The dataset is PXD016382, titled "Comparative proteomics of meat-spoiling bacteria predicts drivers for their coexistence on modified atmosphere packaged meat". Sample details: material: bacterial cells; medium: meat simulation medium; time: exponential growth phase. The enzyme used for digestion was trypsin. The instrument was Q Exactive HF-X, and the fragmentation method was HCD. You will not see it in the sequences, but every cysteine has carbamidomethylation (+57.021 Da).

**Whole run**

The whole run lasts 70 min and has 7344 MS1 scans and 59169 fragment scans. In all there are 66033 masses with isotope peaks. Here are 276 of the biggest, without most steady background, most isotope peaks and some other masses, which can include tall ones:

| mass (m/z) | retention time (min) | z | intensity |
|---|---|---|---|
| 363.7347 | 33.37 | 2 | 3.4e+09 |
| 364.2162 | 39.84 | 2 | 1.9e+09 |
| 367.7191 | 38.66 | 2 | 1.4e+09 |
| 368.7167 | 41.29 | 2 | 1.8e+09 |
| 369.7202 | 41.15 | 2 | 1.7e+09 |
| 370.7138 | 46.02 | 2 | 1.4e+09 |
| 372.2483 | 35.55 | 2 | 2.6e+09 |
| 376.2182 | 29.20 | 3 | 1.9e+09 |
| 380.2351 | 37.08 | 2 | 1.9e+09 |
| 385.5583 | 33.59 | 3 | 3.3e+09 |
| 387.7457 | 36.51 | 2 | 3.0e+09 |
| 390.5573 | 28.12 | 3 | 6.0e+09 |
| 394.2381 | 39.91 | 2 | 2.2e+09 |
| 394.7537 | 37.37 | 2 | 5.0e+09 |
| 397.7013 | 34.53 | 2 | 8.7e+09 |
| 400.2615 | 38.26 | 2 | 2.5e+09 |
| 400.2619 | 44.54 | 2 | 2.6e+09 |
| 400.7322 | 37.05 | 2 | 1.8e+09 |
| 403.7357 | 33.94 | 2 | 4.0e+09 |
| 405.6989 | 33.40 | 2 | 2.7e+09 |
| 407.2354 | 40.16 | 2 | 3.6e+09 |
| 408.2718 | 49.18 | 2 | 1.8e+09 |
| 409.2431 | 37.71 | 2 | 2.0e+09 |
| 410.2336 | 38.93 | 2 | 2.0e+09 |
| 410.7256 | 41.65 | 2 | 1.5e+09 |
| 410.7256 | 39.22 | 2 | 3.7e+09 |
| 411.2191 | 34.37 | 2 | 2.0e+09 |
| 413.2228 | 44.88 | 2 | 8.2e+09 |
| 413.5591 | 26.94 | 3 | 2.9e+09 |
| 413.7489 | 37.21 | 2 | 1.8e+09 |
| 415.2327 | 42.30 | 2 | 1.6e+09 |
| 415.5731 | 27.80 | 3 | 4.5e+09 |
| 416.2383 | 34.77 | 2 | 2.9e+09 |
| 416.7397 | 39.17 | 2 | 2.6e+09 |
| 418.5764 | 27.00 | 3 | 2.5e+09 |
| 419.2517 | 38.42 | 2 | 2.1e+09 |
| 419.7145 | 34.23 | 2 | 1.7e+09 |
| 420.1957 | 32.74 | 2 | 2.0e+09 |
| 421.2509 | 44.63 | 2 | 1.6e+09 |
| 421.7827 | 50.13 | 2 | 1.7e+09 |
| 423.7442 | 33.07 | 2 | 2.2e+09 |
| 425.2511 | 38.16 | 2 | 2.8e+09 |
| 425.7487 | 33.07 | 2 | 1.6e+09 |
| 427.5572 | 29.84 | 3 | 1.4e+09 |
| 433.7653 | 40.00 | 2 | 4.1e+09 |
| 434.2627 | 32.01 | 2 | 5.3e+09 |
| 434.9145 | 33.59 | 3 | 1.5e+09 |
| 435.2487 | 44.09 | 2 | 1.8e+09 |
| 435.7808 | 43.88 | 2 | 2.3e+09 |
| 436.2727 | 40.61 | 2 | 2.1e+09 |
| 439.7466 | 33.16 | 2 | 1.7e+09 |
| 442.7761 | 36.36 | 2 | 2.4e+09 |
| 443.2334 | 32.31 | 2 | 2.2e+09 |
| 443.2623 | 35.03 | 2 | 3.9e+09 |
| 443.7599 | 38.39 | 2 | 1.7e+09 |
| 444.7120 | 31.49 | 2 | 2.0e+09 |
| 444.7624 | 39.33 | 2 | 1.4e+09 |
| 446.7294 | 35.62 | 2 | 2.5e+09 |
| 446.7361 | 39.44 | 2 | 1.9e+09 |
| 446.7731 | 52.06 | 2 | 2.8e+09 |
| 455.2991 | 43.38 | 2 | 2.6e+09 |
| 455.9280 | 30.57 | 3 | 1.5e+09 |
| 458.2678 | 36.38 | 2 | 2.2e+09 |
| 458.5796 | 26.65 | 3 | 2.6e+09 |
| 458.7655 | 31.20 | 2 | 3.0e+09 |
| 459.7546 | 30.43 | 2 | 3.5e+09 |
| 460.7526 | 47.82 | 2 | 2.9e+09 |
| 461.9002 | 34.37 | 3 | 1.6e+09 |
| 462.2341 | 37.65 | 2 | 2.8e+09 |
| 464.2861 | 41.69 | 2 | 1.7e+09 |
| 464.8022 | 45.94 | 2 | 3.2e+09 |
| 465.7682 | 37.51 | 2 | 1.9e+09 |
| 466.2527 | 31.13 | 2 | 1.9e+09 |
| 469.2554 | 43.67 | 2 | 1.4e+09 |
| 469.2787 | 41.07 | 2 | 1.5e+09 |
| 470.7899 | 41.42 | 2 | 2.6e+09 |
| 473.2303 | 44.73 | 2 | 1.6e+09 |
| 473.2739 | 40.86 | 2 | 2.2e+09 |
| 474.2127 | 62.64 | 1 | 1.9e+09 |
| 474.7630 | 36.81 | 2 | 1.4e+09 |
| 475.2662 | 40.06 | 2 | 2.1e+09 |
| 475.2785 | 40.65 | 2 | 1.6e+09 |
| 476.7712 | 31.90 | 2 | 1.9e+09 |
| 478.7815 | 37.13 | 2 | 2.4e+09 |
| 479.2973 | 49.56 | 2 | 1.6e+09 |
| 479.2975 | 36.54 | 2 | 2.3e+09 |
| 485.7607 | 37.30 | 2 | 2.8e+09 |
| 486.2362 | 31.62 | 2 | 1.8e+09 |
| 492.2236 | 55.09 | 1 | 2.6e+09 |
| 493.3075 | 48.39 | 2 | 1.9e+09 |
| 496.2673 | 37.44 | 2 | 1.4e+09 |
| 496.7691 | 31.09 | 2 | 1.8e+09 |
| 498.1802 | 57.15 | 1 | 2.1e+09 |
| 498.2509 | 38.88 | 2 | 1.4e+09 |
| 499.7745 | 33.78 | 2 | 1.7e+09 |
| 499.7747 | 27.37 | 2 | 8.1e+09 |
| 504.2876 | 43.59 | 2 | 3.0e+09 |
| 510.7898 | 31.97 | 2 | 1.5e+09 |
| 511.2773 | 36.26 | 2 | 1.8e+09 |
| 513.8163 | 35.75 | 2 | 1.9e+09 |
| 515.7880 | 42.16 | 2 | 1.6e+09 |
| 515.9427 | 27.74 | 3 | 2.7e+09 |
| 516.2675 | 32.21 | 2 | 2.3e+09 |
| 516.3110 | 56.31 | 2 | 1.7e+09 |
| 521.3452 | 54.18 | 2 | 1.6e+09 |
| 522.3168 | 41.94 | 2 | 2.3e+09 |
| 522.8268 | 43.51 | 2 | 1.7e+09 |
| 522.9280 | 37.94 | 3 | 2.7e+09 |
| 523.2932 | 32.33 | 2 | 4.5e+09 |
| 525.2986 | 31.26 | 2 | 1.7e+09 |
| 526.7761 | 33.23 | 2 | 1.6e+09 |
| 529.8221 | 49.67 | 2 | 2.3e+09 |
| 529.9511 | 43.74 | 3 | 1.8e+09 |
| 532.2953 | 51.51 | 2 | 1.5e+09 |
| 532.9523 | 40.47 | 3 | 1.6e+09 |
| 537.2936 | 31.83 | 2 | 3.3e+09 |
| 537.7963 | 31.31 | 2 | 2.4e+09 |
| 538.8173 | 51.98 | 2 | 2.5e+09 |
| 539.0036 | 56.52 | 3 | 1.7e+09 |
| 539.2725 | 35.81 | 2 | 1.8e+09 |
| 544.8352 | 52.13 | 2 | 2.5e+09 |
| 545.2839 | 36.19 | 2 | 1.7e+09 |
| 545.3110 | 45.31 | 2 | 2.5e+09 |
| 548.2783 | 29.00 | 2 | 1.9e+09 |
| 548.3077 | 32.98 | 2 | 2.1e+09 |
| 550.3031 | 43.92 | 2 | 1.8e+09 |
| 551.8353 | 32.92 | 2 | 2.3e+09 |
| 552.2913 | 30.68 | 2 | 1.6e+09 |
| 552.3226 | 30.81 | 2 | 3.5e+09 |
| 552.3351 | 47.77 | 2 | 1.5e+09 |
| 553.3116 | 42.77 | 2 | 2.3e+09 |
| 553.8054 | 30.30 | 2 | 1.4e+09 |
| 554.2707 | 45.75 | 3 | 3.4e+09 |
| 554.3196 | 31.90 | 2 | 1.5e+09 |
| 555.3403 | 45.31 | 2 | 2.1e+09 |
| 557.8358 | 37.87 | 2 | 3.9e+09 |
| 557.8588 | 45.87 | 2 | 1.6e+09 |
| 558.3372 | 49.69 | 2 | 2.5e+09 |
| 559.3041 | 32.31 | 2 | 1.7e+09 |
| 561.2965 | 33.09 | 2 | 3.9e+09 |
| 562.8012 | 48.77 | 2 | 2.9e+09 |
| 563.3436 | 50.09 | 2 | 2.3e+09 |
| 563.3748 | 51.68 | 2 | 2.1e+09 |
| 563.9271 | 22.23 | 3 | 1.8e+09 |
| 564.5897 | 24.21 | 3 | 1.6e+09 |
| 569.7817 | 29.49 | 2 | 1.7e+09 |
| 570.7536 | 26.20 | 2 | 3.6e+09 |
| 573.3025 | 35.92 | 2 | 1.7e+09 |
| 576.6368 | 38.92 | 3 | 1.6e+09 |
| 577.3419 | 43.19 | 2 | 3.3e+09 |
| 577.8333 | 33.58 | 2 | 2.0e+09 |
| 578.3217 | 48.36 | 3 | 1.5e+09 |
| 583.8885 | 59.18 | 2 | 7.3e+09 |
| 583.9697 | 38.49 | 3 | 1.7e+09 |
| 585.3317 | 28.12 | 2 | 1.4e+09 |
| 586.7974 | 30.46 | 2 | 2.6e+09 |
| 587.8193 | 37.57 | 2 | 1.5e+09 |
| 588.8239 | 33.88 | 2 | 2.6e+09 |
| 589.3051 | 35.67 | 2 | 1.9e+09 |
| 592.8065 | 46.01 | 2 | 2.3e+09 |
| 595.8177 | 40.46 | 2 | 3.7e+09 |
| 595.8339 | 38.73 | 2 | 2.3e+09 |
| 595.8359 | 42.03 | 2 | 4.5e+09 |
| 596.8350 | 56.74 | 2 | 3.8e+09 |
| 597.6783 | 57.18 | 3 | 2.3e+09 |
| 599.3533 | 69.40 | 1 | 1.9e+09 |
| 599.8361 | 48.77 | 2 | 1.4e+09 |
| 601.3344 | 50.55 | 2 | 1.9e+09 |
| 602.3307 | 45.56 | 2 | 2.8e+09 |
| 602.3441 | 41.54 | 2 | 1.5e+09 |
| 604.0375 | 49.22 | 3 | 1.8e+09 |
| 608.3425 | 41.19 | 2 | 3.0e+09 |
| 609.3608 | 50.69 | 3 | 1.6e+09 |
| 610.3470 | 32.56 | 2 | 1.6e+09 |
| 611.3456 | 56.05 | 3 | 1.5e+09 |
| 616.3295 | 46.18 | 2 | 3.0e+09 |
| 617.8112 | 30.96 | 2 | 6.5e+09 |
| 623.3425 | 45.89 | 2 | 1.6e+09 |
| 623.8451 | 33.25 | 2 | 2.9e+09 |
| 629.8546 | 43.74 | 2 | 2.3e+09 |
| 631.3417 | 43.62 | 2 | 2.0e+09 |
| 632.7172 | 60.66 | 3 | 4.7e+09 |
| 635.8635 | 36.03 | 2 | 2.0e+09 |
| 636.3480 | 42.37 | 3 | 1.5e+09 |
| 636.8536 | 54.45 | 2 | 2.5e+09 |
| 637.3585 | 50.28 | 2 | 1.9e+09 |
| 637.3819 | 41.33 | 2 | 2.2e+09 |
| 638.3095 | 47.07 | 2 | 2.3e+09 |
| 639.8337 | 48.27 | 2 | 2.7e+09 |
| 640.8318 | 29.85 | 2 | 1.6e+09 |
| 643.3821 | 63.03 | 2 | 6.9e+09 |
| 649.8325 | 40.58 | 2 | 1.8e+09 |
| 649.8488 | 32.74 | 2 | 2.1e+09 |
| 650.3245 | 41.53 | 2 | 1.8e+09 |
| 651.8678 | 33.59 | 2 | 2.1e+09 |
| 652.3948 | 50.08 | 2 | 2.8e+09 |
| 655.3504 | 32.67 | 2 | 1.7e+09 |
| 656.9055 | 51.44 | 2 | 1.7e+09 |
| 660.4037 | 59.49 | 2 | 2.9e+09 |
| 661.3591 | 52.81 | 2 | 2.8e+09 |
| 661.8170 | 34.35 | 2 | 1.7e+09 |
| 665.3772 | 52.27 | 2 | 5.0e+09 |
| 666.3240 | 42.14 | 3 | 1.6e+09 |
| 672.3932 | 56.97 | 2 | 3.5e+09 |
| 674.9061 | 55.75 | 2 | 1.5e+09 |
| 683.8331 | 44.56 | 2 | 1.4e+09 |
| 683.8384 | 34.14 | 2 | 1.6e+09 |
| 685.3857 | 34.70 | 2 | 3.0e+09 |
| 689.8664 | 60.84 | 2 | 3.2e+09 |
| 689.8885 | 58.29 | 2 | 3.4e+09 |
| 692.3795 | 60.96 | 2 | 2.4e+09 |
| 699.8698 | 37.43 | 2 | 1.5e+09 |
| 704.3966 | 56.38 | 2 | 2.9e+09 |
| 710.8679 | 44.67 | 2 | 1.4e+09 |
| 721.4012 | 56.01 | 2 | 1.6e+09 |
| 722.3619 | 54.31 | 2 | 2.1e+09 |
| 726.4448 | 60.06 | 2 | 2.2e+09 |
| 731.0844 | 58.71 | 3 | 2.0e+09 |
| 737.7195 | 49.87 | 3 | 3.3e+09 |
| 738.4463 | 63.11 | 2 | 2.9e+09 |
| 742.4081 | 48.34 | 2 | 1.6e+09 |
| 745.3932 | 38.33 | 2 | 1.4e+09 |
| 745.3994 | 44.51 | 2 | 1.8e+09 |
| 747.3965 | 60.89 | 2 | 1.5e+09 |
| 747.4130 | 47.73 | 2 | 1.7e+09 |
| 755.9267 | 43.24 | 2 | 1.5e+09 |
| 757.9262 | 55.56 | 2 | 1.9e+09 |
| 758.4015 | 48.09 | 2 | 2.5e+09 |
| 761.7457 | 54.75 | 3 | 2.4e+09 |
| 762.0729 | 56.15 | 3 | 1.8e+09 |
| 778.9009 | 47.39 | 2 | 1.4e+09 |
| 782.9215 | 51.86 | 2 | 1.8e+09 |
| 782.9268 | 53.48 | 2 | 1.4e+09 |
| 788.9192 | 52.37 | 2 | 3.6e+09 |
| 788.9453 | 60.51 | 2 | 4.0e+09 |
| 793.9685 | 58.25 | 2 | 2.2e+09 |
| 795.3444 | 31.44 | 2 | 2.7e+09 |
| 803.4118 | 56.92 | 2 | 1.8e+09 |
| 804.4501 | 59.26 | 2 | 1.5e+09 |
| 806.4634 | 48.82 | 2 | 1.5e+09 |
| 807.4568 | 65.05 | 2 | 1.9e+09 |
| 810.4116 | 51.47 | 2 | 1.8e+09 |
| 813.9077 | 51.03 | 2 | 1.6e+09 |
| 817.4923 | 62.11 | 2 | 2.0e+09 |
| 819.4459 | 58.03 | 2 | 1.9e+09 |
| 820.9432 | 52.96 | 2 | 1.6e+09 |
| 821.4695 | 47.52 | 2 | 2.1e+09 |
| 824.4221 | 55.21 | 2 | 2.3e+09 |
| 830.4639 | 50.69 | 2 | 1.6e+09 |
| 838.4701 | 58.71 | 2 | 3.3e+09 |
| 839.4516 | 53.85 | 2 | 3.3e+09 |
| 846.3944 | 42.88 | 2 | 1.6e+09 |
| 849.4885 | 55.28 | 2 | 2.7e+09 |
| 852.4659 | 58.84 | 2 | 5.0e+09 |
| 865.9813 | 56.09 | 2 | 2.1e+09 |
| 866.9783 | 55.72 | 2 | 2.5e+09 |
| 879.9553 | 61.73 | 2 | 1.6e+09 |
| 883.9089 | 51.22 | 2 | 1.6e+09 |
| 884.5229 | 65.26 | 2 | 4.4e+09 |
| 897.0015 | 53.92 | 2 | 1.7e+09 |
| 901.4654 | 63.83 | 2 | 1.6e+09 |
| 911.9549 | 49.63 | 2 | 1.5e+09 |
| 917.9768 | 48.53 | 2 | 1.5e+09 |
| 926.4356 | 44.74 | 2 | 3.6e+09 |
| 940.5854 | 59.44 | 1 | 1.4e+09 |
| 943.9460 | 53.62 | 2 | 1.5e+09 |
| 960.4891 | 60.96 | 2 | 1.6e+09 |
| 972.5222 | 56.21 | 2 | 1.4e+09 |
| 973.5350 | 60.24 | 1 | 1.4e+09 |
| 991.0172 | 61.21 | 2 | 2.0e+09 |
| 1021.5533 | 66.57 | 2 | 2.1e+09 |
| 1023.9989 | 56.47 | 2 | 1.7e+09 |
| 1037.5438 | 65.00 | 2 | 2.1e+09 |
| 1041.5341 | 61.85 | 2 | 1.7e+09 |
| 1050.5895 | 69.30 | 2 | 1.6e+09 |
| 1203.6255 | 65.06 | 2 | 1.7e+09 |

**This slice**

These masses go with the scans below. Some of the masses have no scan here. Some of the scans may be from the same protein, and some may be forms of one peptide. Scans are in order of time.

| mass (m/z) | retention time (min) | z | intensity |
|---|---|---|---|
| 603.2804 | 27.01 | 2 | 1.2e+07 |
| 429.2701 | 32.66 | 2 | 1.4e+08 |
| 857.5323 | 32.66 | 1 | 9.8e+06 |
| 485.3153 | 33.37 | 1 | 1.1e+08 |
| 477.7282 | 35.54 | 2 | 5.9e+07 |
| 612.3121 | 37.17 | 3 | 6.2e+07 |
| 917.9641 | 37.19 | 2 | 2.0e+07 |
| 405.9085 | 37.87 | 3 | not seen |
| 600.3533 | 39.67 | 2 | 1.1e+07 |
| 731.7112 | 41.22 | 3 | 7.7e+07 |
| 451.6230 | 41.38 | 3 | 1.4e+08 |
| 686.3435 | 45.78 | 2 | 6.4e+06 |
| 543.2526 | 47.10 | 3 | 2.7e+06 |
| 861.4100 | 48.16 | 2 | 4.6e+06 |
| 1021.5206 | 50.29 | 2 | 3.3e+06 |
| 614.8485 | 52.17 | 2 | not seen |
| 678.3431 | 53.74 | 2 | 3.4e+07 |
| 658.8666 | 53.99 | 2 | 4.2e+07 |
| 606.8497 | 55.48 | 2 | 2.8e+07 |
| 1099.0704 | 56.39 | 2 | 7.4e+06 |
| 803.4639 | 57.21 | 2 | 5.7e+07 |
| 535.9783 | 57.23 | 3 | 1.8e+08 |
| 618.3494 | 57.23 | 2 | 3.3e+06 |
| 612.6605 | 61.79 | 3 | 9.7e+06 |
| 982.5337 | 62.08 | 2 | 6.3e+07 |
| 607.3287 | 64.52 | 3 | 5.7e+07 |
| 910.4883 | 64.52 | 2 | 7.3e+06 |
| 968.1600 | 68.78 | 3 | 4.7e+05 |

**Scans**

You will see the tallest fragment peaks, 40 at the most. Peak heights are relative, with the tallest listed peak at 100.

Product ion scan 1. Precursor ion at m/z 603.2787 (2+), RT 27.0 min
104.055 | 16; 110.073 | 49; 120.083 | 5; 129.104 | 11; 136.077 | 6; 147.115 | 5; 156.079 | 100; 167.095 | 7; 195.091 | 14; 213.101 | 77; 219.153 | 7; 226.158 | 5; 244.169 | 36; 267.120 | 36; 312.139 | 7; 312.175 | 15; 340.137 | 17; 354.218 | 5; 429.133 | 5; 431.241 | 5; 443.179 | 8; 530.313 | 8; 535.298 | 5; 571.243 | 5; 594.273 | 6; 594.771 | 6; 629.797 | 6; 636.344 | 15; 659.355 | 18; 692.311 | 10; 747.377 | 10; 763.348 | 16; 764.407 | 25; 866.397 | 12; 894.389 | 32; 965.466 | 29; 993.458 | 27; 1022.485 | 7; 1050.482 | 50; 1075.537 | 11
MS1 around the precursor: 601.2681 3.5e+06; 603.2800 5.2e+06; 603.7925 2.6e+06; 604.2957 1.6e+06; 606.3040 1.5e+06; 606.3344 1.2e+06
Fragment ions: 104.055 = Imm-M, 110.073 = Imm-H, 136.077 = Imm-Y, 156.079 = y1+, 195.091 = y2-H2O+, 213.101 = y2+, 594.273 = parent-H2O++, 594.771 = parent-NH3++, 692.311 = b5+, 763.348 = b6+, 866.397 = a7+, 894.389 = b7+, 965.466 = a8+, 993.458 = b8+, 1022.485 = a9+, 1050.482 = b9+
Assignment: RYENEAMVGH, probability 99%

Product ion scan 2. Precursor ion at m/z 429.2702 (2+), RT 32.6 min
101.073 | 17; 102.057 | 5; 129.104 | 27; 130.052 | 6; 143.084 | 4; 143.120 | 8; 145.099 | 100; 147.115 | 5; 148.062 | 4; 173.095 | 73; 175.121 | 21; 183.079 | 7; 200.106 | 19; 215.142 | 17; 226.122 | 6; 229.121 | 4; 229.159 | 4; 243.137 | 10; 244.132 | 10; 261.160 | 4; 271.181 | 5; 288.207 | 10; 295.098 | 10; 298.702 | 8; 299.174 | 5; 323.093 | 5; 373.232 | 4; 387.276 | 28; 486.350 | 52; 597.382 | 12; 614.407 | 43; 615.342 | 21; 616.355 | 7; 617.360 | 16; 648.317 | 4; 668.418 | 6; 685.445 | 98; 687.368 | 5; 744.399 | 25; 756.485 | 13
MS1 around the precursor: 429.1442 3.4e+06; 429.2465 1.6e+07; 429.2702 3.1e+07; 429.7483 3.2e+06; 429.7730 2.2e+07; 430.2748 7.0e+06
Fragment ions: 101.073 = Imm-Q, 143.084 = internal AA, 145.099 = a2+, 173.095 = b2+, 175.121 = y1+, 200.106 = internal AQ, 226.122 = b3-H2O+, 244.132 = b3+, 271.181 = y2-NH3+, 288.207 = y2+, 299.174 = internal AQV, 387.276 = y3+, 486.350 = y4+, 597.382 = y5-NH3+, 614.407 = y5+, 668.418 = y6-NH3+, 685.445 = y6+, 756.485 = y7+
Assignment: TAAQVVIR, probability 99%

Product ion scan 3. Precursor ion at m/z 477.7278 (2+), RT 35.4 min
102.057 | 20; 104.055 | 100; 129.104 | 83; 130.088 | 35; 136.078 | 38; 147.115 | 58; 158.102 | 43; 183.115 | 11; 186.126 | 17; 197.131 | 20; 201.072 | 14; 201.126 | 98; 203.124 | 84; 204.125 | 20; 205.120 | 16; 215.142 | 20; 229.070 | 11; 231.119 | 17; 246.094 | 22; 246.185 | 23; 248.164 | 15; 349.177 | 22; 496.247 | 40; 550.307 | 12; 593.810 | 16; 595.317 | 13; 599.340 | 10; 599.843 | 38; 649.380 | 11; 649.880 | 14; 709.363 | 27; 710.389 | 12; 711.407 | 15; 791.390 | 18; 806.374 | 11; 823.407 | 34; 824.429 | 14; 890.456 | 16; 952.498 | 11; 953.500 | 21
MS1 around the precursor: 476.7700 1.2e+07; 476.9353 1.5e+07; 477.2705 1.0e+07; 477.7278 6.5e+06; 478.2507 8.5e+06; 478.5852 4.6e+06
Fragment ions: 104.055 = Imm-M, 129.104 = y1-H2O+, 130.088 = y1-NH3+, 147.115 = y1+, 229.070 = b2-NH3+, 246.094 = b2+, 349.177 = y3+, 496.247 = y4+, 595.317 = y5+, 709.363 = y6+, 806.374 = y7-NH3+, 823.407 = y7+
Assignment: MNNVFSDK, probability 99%

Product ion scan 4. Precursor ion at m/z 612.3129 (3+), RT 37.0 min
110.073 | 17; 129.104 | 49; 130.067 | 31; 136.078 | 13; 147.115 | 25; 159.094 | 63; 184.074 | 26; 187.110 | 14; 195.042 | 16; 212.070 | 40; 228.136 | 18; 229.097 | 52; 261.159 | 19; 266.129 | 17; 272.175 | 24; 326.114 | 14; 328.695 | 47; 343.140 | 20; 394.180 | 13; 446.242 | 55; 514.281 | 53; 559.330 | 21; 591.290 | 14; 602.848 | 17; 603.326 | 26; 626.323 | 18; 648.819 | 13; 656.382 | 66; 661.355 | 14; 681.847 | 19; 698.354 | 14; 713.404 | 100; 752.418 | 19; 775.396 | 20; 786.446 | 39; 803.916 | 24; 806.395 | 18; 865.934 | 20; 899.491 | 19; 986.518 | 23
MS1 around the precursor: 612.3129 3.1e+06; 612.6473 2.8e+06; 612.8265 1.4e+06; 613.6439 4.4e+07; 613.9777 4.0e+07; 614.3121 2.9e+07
Fragment ions: 110.073 = Imm-H, 129.104 = y1-H2O+, 147.115 = y1+, 159.094 = Imm-W, 212.070 = b2-NH3+, 228.136 = internal NI, 229.097 = b2+, 261.159 = y2+, 266.129 = internal QH, 326.114 = b3-NH3+, 328.695 = y6++, 343.140 = b3+, 446.242 = y4+, 559.330 = y5+, 626.323 = y11++, 656.382 = y6+, 681.847 = y12-NH3++, 713.404 = y7+, 803.916 = y14++, 899.491 = y8+, 986.518 = y9+
Assignment: NNNIQHQSWGPLGQNK, probability 99%

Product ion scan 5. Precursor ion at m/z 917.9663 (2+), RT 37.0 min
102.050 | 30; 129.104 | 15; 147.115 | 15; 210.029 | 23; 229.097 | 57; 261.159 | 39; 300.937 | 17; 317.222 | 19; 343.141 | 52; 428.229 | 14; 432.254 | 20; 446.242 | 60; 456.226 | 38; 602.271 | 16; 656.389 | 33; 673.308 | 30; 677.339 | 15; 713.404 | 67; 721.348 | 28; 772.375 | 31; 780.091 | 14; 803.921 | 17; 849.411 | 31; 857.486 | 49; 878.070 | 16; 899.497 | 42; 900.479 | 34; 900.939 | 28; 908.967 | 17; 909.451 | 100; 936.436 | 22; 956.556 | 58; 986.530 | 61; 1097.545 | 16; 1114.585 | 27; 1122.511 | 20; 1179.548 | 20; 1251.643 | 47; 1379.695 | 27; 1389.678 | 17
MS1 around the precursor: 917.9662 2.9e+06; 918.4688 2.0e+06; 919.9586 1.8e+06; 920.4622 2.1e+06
Same neutral mass as scan 4, at another charge and at about the same time. Shared peaks include scan 4's b3+, y1+, y2+, y4+, y6+, y7+, y9+ and y14++.
Fragment ions: 129.104 = y1-H2O+, 147.115 = y1+, 229.097 = b2+, 261.159 = y2+, 343.141 = b3+, 428.229 = y4-H2O+, 446.242 = y4+, 456.226 = b4+, 656.389 = y6+, 713.404 = y7+, 721.348 = b6+, 803.921 = y14++, 849.411 = b7+, 908.967 = parent-H2O++, 909.451 = parent-NH3++, 936.436 = b8+, 986.530 = y9+, 1097.545 = y10-NH3+, 1114.585 = y10+, 1179.548 = b10+, 1251.643 = y11+, 1379.695 = y12+, 1389.678 = b12+
Assignment: NNNIQHQSWGPLGQNK, probability 99%

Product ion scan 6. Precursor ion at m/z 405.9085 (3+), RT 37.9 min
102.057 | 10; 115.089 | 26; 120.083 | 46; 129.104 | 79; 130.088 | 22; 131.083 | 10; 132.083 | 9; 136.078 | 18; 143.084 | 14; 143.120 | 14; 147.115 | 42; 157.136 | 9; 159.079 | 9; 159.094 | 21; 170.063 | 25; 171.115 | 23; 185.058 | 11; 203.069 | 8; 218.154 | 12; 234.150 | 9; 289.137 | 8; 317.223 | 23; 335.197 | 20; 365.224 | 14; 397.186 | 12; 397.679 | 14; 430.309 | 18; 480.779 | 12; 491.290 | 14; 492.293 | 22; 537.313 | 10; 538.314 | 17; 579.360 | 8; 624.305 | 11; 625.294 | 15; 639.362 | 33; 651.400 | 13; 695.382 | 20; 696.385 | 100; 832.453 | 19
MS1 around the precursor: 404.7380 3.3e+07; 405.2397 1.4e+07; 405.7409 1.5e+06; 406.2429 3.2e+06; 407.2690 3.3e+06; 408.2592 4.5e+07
Fragment ions: 115.089 = a2+, 129.104 = y1-H2O+, 130.088 = y1-NH3+, 143.084 = b2+, 147.115 = y1+, 218.154 = y2+, 480.779 = y9++
Assignment: AALLSNLTVDAK, probability 75%

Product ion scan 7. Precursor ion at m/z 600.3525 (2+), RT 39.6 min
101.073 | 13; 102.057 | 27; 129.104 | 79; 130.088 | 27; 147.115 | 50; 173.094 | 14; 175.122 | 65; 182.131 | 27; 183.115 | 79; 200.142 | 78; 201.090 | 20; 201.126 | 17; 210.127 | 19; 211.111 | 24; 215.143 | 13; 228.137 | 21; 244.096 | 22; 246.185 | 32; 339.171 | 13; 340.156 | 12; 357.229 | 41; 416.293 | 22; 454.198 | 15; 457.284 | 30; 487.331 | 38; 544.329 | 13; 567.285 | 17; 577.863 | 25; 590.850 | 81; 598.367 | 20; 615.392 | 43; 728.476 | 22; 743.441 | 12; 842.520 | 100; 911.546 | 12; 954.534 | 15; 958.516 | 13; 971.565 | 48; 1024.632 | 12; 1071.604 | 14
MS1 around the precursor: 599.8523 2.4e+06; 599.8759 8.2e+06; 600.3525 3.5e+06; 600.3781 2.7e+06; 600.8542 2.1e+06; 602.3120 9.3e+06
Fragment ions: 101.073 = Imm-Q, 102.057 = Imm-E, 129.104 = y1-H2O+, 130.088 = y1-NH3+, 147.115 = y1+, 246.185 = y2+, 457.284 = y4+, 958.516 = y8+, 1071.604 = y9+
Assignment: KLQELMPNVK, probability 90%
Likely also present: QVENIQAGLVK/2 at m/z 599.84, with 228.137 = b2+, 416.293 = y4+, 487.331 = y5+, 615.392 = y6+, 728.476 = y7+, 842.520 = y8+, 971.565 = y9+

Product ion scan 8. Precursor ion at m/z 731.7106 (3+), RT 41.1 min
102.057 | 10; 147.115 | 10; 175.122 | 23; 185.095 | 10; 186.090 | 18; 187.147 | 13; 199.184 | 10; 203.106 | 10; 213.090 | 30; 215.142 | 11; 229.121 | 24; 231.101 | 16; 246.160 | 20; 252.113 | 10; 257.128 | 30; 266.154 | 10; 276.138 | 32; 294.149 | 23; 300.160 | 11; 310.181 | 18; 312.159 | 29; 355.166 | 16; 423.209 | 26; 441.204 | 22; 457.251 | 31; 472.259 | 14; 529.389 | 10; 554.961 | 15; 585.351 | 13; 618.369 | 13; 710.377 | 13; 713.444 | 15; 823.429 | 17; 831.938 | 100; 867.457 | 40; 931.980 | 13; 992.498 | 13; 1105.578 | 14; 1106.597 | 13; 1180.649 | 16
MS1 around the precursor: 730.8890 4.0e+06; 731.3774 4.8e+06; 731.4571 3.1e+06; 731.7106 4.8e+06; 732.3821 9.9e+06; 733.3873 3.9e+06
Fragment ions: no ion series assigned
Assignment: none found

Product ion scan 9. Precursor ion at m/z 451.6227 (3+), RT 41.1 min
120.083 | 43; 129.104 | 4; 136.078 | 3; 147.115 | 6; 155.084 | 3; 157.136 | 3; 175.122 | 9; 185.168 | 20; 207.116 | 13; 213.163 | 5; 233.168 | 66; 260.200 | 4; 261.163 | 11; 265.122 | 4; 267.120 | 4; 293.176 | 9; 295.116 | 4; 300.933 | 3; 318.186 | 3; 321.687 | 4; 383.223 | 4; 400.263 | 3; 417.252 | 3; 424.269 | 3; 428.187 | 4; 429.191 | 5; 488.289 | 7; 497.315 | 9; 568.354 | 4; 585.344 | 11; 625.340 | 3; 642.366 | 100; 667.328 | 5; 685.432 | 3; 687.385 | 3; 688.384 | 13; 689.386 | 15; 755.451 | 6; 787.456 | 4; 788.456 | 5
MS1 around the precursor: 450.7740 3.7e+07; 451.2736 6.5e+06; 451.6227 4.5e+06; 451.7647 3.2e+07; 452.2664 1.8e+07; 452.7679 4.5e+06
Fragment ions: no ion series assigned
Assignment: not identified

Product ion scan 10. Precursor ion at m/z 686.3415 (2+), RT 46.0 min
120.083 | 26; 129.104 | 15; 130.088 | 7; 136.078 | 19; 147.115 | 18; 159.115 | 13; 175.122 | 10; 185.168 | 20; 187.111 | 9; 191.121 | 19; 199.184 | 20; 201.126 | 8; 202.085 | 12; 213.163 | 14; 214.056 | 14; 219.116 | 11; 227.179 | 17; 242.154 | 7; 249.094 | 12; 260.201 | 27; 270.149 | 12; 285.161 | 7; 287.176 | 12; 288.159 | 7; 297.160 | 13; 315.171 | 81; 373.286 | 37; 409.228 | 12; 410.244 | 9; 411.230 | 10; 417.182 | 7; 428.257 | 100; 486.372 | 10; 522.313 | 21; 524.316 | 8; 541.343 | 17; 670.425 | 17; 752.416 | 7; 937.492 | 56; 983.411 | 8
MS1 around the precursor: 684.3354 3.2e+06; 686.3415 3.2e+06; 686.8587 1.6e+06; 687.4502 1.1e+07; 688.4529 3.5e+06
Fragment ions: 120.083 = Imm-F, 130.088 = y1-NH3+, 147.115 = y1+, 159.115 = a2+, 187.111 = b2+, 270.149 = b3-H2O+, 288.159 = b3+, 417.182 = b4-H2O+, 937.492 = y8+
Assignment: SVTM[Oxidation]PAFEQAFK, probability 90%

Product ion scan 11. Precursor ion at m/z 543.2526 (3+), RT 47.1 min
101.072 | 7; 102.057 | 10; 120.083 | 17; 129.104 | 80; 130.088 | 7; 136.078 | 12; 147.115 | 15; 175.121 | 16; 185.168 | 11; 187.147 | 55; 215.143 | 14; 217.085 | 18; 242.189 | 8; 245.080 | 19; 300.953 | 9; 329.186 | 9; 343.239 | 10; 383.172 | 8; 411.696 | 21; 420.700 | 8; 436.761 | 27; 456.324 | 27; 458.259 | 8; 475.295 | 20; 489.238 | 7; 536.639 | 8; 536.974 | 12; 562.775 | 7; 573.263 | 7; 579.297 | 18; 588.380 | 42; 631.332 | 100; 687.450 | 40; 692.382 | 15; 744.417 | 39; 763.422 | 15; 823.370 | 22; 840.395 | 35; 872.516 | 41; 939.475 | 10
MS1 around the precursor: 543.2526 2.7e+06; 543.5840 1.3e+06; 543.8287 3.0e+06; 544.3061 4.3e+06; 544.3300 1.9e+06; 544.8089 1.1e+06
Fragment ions: 102.057 = a1+, 120.083 = Imm-F, 136.078 = Imm-Y, 175.121 = y1+, 217.085 = a2+, 245.080 = b2+, 489.238 = y9++, 562.775 = y10++, 573.263 = y5+
Assignment: EDNAAFGAYLHM[Oxidation]GGR isolated at M+3, probability 45%; EDN[Deamidated]AAFGAYLHM[Oxidation]GGR isolated at M+2, probability 5%
The 1 Da shift has two readings: isotope or deamidation.

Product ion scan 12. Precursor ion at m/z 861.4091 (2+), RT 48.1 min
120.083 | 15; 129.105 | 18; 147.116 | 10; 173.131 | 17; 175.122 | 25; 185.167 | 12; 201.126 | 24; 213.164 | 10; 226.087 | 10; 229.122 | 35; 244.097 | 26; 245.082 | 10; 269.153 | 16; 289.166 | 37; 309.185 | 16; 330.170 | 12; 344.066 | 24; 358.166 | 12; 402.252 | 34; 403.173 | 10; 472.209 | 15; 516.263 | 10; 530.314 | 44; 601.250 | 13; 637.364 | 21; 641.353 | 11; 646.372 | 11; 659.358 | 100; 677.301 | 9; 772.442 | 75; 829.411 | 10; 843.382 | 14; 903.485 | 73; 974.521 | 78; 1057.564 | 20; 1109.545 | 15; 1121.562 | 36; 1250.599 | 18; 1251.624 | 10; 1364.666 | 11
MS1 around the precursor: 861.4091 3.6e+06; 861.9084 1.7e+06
Fragment ions: 175.122 = y1+, 201.126 = a2+, 226.087 = internal EN-H2O, 229.122 = b2+, 244.097 = internal EN, 245.082 = internal DE, 289.166 = y2+, 330.170 = a3+, 358.166 = b3+, 402.252 = y3+, 472.209 = b4+, 530.314 = y4+, 601.250 = b5+, 641.353 = y5-H2O+, 659.358 = y5+, 772.442 = y6+, 829.411 = parent-CH4SO++, 903.485 = y7+, 974.521 = y8+, 1057.564 = y9-CH4SO+, 1121.562 = y9+, 1250.599 = y10+
Assignment: LDENEM[Oxidation]AMIEQLNR, probability 99%

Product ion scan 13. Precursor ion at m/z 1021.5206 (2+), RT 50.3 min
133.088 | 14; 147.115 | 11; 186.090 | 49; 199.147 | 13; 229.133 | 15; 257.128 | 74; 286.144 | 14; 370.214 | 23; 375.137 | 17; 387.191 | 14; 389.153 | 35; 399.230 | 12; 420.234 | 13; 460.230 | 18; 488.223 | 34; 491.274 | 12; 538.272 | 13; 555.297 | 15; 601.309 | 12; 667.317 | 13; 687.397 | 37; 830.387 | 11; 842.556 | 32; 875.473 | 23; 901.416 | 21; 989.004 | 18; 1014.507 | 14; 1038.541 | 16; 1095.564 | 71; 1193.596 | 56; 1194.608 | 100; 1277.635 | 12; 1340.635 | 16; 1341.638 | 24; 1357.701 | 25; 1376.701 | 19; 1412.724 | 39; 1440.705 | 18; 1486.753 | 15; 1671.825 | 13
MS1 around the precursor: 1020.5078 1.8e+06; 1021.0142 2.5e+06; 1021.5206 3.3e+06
Fragment ions: 147.115 = y1+, 186.090 = b2+, 229.133 = a3+, 257.128 = b3+, 286.144 = internal STP, 370.214 = b4+, 420.234 = y4+, 491.274 = y5+, 538.272 = b6-NH3+, 555.297 = b6+, 667.317 = b7-NH3+, 687.397 = y7+, 830.387 = b8-NH3+, 875.473 = y9+, 1038.541 = y10+, 1095.564 = y11+, 1357.701 = y13+, 1486.753 = y14+, 1671.825 = y16+
Assignment: NAAINAEYVGYSTPVAAAMK isolated at M+1, probability 99%

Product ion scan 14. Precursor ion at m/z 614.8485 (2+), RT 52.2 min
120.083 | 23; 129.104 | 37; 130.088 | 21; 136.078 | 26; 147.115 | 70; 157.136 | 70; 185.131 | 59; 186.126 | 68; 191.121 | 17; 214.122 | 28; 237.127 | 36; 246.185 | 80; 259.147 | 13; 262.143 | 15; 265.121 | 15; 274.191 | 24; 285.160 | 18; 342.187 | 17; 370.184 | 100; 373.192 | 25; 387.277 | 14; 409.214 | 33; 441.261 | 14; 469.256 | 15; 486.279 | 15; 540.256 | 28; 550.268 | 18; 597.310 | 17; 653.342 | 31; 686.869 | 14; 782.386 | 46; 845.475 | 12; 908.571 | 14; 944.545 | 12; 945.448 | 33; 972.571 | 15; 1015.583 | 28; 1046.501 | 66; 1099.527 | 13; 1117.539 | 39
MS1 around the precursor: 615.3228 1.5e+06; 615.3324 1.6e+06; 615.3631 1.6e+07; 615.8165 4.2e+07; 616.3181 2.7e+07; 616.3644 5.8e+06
Fragment ions: 274.191 = y2+, 373.192 = y6-NH3++, 972.571 = y8+
Assignment: QQPLM[Oxidation]LLDVR, probability 55%

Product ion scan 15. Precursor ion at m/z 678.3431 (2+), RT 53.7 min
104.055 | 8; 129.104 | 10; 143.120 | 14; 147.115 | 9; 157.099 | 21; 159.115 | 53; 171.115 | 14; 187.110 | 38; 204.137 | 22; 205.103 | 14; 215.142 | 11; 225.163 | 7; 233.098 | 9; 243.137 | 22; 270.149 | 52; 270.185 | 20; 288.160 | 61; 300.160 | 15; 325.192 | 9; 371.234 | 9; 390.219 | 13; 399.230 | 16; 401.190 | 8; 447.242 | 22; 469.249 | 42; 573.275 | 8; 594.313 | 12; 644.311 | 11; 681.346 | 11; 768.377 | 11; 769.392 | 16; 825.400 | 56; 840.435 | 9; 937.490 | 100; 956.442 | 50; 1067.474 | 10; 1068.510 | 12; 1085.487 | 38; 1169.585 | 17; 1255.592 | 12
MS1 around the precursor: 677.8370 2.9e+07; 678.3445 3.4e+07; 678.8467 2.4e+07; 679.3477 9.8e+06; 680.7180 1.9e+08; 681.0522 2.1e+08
Compared with scan 10, this peptide measures about 16.00 Da lighter. Shared peaks include scan 10's b2+, b3+, y1+ and y8+.
Fragment ions: 104.055 = Imm-M, 129.104 = y1-H2O+, 147.115 = y1+, 159.115 = a2+, 187.110 = b2+, 205.103 = internal TM-CO, 233.098 = internal TM, 270.149 = b3-H2O+, 288.160 = b3+, 401.190 = b4-H2O+, 469.249 = y8++, 573.275 = internal PAFEQ, 644.311 = internal PAFEQA, 769.392 = y6+, 840.435 = y7+, 937.490 = y8+, 1169.585 = y10+
Assignment: SVTMPAFEQAFK, probability 90%
Likely also present: VGIEMGSSFGWGK/2 at m/z 677.84, with 157.099 = b2+, 204.137 = y2+, 270.185 = b3+, 390.219 = y3+, 399.230 = b4+, 447.242 = y4+, 594.313 = y5+, 681.346 = y6+, 768.377 = y7+, 825.400 = y8+, 956.442 = y9+, 1085.487 = y10+, 1255.592 = y12+

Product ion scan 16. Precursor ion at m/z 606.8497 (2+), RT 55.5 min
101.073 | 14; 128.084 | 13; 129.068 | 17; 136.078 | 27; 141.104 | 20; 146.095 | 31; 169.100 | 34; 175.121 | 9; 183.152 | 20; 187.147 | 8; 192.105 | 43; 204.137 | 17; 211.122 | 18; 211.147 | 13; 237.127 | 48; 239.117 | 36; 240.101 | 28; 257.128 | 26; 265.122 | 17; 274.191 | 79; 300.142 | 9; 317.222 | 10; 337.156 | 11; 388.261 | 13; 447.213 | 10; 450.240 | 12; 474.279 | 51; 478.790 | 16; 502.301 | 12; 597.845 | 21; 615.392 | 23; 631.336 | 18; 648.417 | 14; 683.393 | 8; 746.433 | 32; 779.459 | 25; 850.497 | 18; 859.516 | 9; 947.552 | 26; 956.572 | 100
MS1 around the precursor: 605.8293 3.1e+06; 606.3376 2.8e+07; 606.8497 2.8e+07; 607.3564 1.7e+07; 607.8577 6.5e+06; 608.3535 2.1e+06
Fragment ions: 101.073 = a1+, 175.121 = y1+, 183.152 = internal PL-CO, 211.147 = internal PL, 239.117 = b2-H2O+, 240.101 = b2-NH3+, 257.128 = b2+, 274.191 = y2+, 337.156 = b3-NH3+, 450.240 = b4-NH3+, 478.790 = y8++, 502.301 = y4+, 597.845 = parent-H2O++, 615.392 = y5+, 683.393 = internal PLMLLD, 746.433 = y6+, 859.516 = y7+, 956.572 = y8+
Assignment: QQPLMLLDVR, probability 99%
Likely also present: YTPAMFIAIGK/2 at m/z 606.34, with 204.137 = y2+, 265.122 = b2+, 317.222 = y3+, 388.261 = y4+, 648.417 = y6+, 779.459 = y7+, 850.497 = y8+, 947.552 = y9+

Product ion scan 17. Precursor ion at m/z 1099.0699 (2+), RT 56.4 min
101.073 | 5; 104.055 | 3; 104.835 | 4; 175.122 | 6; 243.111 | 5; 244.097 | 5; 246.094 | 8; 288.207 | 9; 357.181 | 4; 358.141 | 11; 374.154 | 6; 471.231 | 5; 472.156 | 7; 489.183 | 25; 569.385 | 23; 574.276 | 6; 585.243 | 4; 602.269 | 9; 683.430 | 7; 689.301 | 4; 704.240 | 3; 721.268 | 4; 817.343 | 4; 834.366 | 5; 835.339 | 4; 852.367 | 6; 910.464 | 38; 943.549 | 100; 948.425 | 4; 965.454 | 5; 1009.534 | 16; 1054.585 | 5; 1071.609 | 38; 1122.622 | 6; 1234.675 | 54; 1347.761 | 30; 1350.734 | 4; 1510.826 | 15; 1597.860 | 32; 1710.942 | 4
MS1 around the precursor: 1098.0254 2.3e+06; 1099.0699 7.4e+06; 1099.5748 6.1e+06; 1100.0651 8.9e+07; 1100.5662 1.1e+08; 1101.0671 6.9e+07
Fragment ions: 910.464 = y8+, 1009.534 = y9+, 1122.622 = y10+, 1350.734 = y12+
Assignment: IEQGGTNFDLIVPSDYTISK, probability 60%

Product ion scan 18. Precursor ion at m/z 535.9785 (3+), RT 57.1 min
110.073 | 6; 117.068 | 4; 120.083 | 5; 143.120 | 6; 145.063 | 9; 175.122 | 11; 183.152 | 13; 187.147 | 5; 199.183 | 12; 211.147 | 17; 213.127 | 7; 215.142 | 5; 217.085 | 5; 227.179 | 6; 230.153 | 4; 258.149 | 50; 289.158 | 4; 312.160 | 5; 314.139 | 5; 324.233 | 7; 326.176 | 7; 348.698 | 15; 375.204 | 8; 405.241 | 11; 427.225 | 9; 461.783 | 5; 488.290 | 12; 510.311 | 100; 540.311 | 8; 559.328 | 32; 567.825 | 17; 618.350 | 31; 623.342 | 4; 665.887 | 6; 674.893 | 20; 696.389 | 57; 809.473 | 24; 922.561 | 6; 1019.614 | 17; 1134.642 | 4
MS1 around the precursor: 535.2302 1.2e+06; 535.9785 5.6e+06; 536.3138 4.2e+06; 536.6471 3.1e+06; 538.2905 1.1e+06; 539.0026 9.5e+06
Fragment ions: 110.073 = Imm-H, 117.068 = a2+, 145.063 = b2+, 175.122 = y1+, 183.152 = internal PL-CO, 187.147 = internal LT-CO, 199.183 = internal LL-CO, 211.147 = internal PL, 215.142 = internal LT, 217.085 = internal TD, 227.179 = internal LL, 230.153 = a3+, 258.149 = b3+, 314.139 = internal TDP, 324.233 = internal PLL, 326.176 = internal DPL, 348.698 = y6++, 375.204 = y3+, 405.241 = y7++, 427.225 = internal LTDP, 461.783 = y8++, 488.290 = y4+, 510.311 = y9++, 559.328 = y5+, 567.825 = y10++, 618.350 = y11++, 665.887 = y12-H2O++, 674.893 = y12++, 696.389 = y6+, 809.473 = y7+, 922.561 = y8+, 1019.614 = y9+, 1134.642 = y10+
Assignment: SGLLTDPLLHAIAER, probability 99%

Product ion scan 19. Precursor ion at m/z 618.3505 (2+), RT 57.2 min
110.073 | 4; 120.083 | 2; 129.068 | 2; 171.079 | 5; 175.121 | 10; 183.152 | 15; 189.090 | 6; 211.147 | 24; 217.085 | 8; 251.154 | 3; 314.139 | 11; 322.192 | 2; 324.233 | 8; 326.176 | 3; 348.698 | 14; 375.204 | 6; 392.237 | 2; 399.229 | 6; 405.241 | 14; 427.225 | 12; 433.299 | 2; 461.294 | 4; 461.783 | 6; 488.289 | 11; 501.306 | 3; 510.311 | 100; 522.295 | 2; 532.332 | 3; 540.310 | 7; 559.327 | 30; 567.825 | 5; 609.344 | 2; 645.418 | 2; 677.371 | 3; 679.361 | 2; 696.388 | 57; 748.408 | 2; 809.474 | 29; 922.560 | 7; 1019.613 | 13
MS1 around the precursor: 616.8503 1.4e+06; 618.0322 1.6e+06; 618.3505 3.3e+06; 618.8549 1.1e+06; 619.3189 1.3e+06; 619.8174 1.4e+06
Compared with scan 18, this peptide measures about 370.23 Da lighter. The two peak together, so the shorter may have broken off the longer in the ion source. Recurring here: scan 18's y6++, y7+, y7++, y8+, y8++, y9+, y9++ and y10++.
Fragment ions: 110.073 = Imm-H, 175.121 = y1+, 183.152 = internal PL-CO, 189.090 = a2+, 211.147 = internal PL, 217.085 = b2+, 251.154 = internal LH, 314.139 = b3+, 322.192 = internal LHA, 324.233 = internal PLL, 326.176 = internal DPL, 348.698 = y6++, 375.204 = y3+, 399.229 = a4+, 405.241 = y7++, 427.225 = b4+, 461.294 = internal PLLH, 461.783 = y8++, 488.289 = y4+, 501.306 = y9-H2O++, 510.311 = y9++, 522.295 = b5-H2O+, 532.332 = internal PLLHA, 540.310 = b5+, 559.327 = y5+, 567.825 = y10++, 609.344 = parent-H2O++, 645.418 = internal PLLHAI, 677.371 = b6+, 679.361 = y6-NH3+, 696.388 = y6+, 748.408 = b7+, 809.474 = y7+, 922.560 = y8+, 1019.613 = y9+
Assignment: TDPLLHAIAER, probability 99%

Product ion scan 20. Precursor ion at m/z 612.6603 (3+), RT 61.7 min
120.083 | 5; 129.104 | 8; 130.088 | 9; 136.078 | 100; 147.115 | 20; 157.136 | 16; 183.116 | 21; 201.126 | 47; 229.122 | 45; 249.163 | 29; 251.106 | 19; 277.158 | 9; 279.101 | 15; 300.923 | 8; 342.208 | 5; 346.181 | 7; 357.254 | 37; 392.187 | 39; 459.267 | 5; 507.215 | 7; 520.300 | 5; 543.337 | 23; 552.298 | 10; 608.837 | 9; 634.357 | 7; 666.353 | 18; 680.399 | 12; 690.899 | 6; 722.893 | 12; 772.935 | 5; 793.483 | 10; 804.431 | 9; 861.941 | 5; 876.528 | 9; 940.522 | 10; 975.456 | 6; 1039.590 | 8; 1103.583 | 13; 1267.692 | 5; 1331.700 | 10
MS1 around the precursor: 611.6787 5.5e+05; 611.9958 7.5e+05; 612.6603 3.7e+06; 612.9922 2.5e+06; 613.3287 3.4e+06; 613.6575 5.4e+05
Fragment ions: 129.104 = y1-H2O+, 130.088 = y1-NH3+, 136.078 = Imm-Y, 147.115 = y1+, 201.126 = a2+, 229.122 = b2+, 249.163 = internal YL-CO, 251.106 = internal DY-CO, 277.158 = internal YL, 279.101 = internal DY, 342.208 = internal LDL, 357.254 = y3+, 392.187 = b3+, 507.215 = internal DYLD, 520.300 = y8-CH4SO++, 543.337 = y4+, 552.298 = y8++, 608.837 = y9++, 634.357 = y10-CH4SO++, 666.353 = y10++, 680.399 = y5+, 690.899 = y11-CH4SO++, 722.893 = y11++, 793.483 = y6+, 804.431 = y12++, 861.941 = y13++, 940.522 = y7+, 1039.590 = y8-CH4SO+, 1103.583 = y8+, 1331.700 = y10+
Assignment: LDYLDLYM[Oxidation]IHWPIK, probability 99%

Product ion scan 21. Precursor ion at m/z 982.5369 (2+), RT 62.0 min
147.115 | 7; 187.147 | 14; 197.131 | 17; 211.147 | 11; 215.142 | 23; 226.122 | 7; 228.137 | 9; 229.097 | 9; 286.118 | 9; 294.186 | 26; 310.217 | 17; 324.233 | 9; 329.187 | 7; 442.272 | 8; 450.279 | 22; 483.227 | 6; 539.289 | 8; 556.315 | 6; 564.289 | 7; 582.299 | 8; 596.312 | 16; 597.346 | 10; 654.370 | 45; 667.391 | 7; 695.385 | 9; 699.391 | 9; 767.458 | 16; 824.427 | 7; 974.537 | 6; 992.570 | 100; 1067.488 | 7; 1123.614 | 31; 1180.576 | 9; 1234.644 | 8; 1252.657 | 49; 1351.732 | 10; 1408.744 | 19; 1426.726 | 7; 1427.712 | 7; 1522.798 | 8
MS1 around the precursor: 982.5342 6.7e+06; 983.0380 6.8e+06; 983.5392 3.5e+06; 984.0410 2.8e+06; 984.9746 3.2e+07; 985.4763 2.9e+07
Fragment ions: 147.115 = y1+, 187.147 = a2+, 197.131 = b2-H2O+, 215.142 = b2+, 226.122 = internal PQ, 228.137 = internal LN, 229.097 = internal NN, 286.118 = internal NNG, 294.186 = y2+, 310.217 = b3-H2O+, 329.187 = internal TLN, 442.272 = b4+, 450.279 = y4+, 539.289 = b5-NH3+, 556.315 = b5+, 596.312 = b6-NH3+, 597.346 = y5+, 654.370 = y6+, 695.385 = b7-NH3+, 767.458 = y7+, 824.427 = b8-NH3+, 992.570 = y9+, 1123.614 = y10+, 1180.576 = b11-NH3+, 1234.644 = y11-H2O+, 1252.657 = y11+, 1351.732 = y12+, 1408.744 = y13+, 1522.798 = y14+
Assignment: ITLNNGVEMPQIGFGVFK, probability 99%

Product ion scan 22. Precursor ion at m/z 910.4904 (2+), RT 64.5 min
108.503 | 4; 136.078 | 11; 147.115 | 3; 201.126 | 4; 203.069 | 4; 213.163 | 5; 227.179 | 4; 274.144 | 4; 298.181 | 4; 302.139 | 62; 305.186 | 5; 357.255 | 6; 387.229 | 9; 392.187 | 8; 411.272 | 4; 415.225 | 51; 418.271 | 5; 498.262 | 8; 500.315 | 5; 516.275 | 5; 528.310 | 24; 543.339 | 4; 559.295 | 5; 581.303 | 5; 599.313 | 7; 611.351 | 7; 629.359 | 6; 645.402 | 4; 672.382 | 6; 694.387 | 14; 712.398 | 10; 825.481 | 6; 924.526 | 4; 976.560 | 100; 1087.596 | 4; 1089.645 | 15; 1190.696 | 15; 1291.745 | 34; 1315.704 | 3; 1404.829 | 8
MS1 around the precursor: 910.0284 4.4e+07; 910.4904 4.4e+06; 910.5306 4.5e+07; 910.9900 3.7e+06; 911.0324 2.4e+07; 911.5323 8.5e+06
Against scan 20, the neutral mass is about 15.99 Da lighter. Shared peaks include that scan's b3+, y1+, y3+ and y4+. Moved by the same mass: scan 20's y7+ to 924.526, y8+ to 1087.596, y10+ to 1315.704.
Fragment ions: 136.078 = Imm-Y, 147.115 = y1+, 201.126 = a2+, 357.255 = y3+, 392.187 = b3+, 543.339 = y4+, 924.526 = y7+, 1087.596 = y8+, 1315.704 = y10+
Assignment: LDYLDLYMIHWPIK, probability 90%

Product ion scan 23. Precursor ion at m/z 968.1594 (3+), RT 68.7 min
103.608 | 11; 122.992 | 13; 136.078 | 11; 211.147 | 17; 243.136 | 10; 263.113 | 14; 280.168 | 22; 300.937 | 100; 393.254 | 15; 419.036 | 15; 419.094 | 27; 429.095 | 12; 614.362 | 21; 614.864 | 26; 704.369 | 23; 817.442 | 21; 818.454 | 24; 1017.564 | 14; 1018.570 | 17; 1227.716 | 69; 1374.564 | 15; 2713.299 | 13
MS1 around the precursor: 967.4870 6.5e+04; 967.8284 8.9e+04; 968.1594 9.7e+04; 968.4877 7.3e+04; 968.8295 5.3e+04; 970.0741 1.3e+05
Fragment ions: 614.362 = y11++, 614.864 = y11++ isotope, 704.369 = y6+, 817.442 = y7+, 1017.564 = y9+, 1018.570 = y9+ isotope, 1227.716 = y11+, 1374.564 = b13+
Assignment: ESDEFSDGHIEGAISVPLSILSEELAR isolated at M+2, probability 60%

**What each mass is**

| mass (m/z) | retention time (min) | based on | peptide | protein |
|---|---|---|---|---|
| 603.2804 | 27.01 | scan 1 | RYENEAMVGH | ytbE |
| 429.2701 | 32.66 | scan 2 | TAAQVVIR | ytbE |
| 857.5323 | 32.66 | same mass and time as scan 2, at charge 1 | TAAQVVIR | ytbE |
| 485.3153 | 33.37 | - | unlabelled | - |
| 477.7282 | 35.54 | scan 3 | MNNVFSDK | ytbE |
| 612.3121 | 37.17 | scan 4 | NNNIQHQSWGPLGQNK | ytbE |
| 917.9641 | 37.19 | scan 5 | NNNIQHQSWGPLGQNK | ytbE |
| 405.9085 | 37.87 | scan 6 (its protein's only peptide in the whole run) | AALLSNLTVDAK (uncertain) | Cell surface protein (A0A2R8A365), if the peptide is right (rests on one peptide) |
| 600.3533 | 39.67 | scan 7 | KLQELMPNVK | Spermidine/putrescine ABC transporter substrate-binding protein (A0A1D2LED4) |
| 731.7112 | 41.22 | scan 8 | unlabelled | - |
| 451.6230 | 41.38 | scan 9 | unlabelled | - |
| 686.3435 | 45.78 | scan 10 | SVTM[Oxidation]PAFEQAFK | Putative rhodanese-related sulfurtransferase (A0A2X0QGC3) |
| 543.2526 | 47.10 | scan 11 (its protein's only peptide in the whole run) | EDNAAFGAYLHM[Oxidation]GGR isolated at M+3 (only a guess) | tsf, if the peptide is right (rests on one peptide) |
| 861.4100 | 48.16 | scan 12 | LDENEM[Oxidation]AMIEQLNR | ytbE |
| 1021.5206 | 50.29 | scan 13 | NAAINAEYVGYSTPVAAAMK isolated at M+1 | Spermidine/putrescine ABC transporter substrate-binding protein (A0A1D2LED4) |
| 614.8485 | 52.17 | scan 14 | QQPLM[Oxidation]LLDVR (uncertain) | Putative rhodanese-related sulfurtransferase (A0A2X0QGC3), if the peptide is right |
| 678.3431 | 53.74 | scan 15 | SVTMPAFEQAFK | Putative rhodanese-related sulfurtransferase (A0A2X0QGC3) |
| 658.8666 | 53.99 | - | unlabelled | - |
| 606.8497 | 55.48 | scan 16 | QQPLMLLDVR | Putative rhodanese-related sulfurtransferase (A0A2X0QGC3) |
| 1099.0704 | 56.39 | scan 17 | IEQGGTNFDLIVPSDYTISK (uncertain) | Spermidine/putrescine ABC transporter substrate-binding protein (A0A1D2LED4), if the peptide is right |
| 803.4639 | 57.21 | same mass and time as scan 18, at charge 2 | SGLLTDPLLHAIAER | ytbE |
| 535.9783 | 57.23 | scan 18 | SGLLTDPLLHAIAER | ytbE |
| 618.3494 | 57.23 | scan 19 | TDPLLHAIAER | ytbE |
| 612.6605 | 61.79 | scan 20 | LDYLDLYM[Oxidation]IHWPIK | ytbE |
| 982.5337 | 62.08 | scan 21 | ITLNNGVEMPQIGFGVFK | ytbE |
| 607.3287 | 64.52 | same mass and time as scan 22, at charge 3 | LDYLDLYMIHWPIK | ytbE |
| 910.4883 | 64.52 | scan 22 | LDYLDLYMIHWPIK | ytbE |
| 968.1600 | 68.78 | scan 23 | ESDEFSDGHIEGAISVPLSILSEELAR isolated at M+2 (uncertain) | Putative rhodanese-related sulfurtransferase (A0A2X0QGC3), if the peptide is right |

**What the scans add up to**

- Scans 1, 2, 3, 4, 5, 12, 18, 19, 20, 21 and 22: 9 peptides of Aldo/keto reductase (ytbE, A0A1D2LK16). These scans cover residues 1-26, 49-58, 99-112, 177-207, 211-218 and 248-261 of its 275 residues.
- Scans 7 and 13: 2 peptides of Spermidine/putrescine ABC transporter substrate-binding protein (CNY62_08515, A0A1D2LED4). These scans cover residues 205-214 and 290-309 of its 357 residues. Scan 17 may belong here too.
- Scans 10, 15 and 16: 2 peptides of Putative rhodanese-related sulfurtransferase (BTBSAS_180001, A0A2X0QGC3). These scans cover residues 3-24 of its 99 residues. Scans 14 and 23 may belong here too.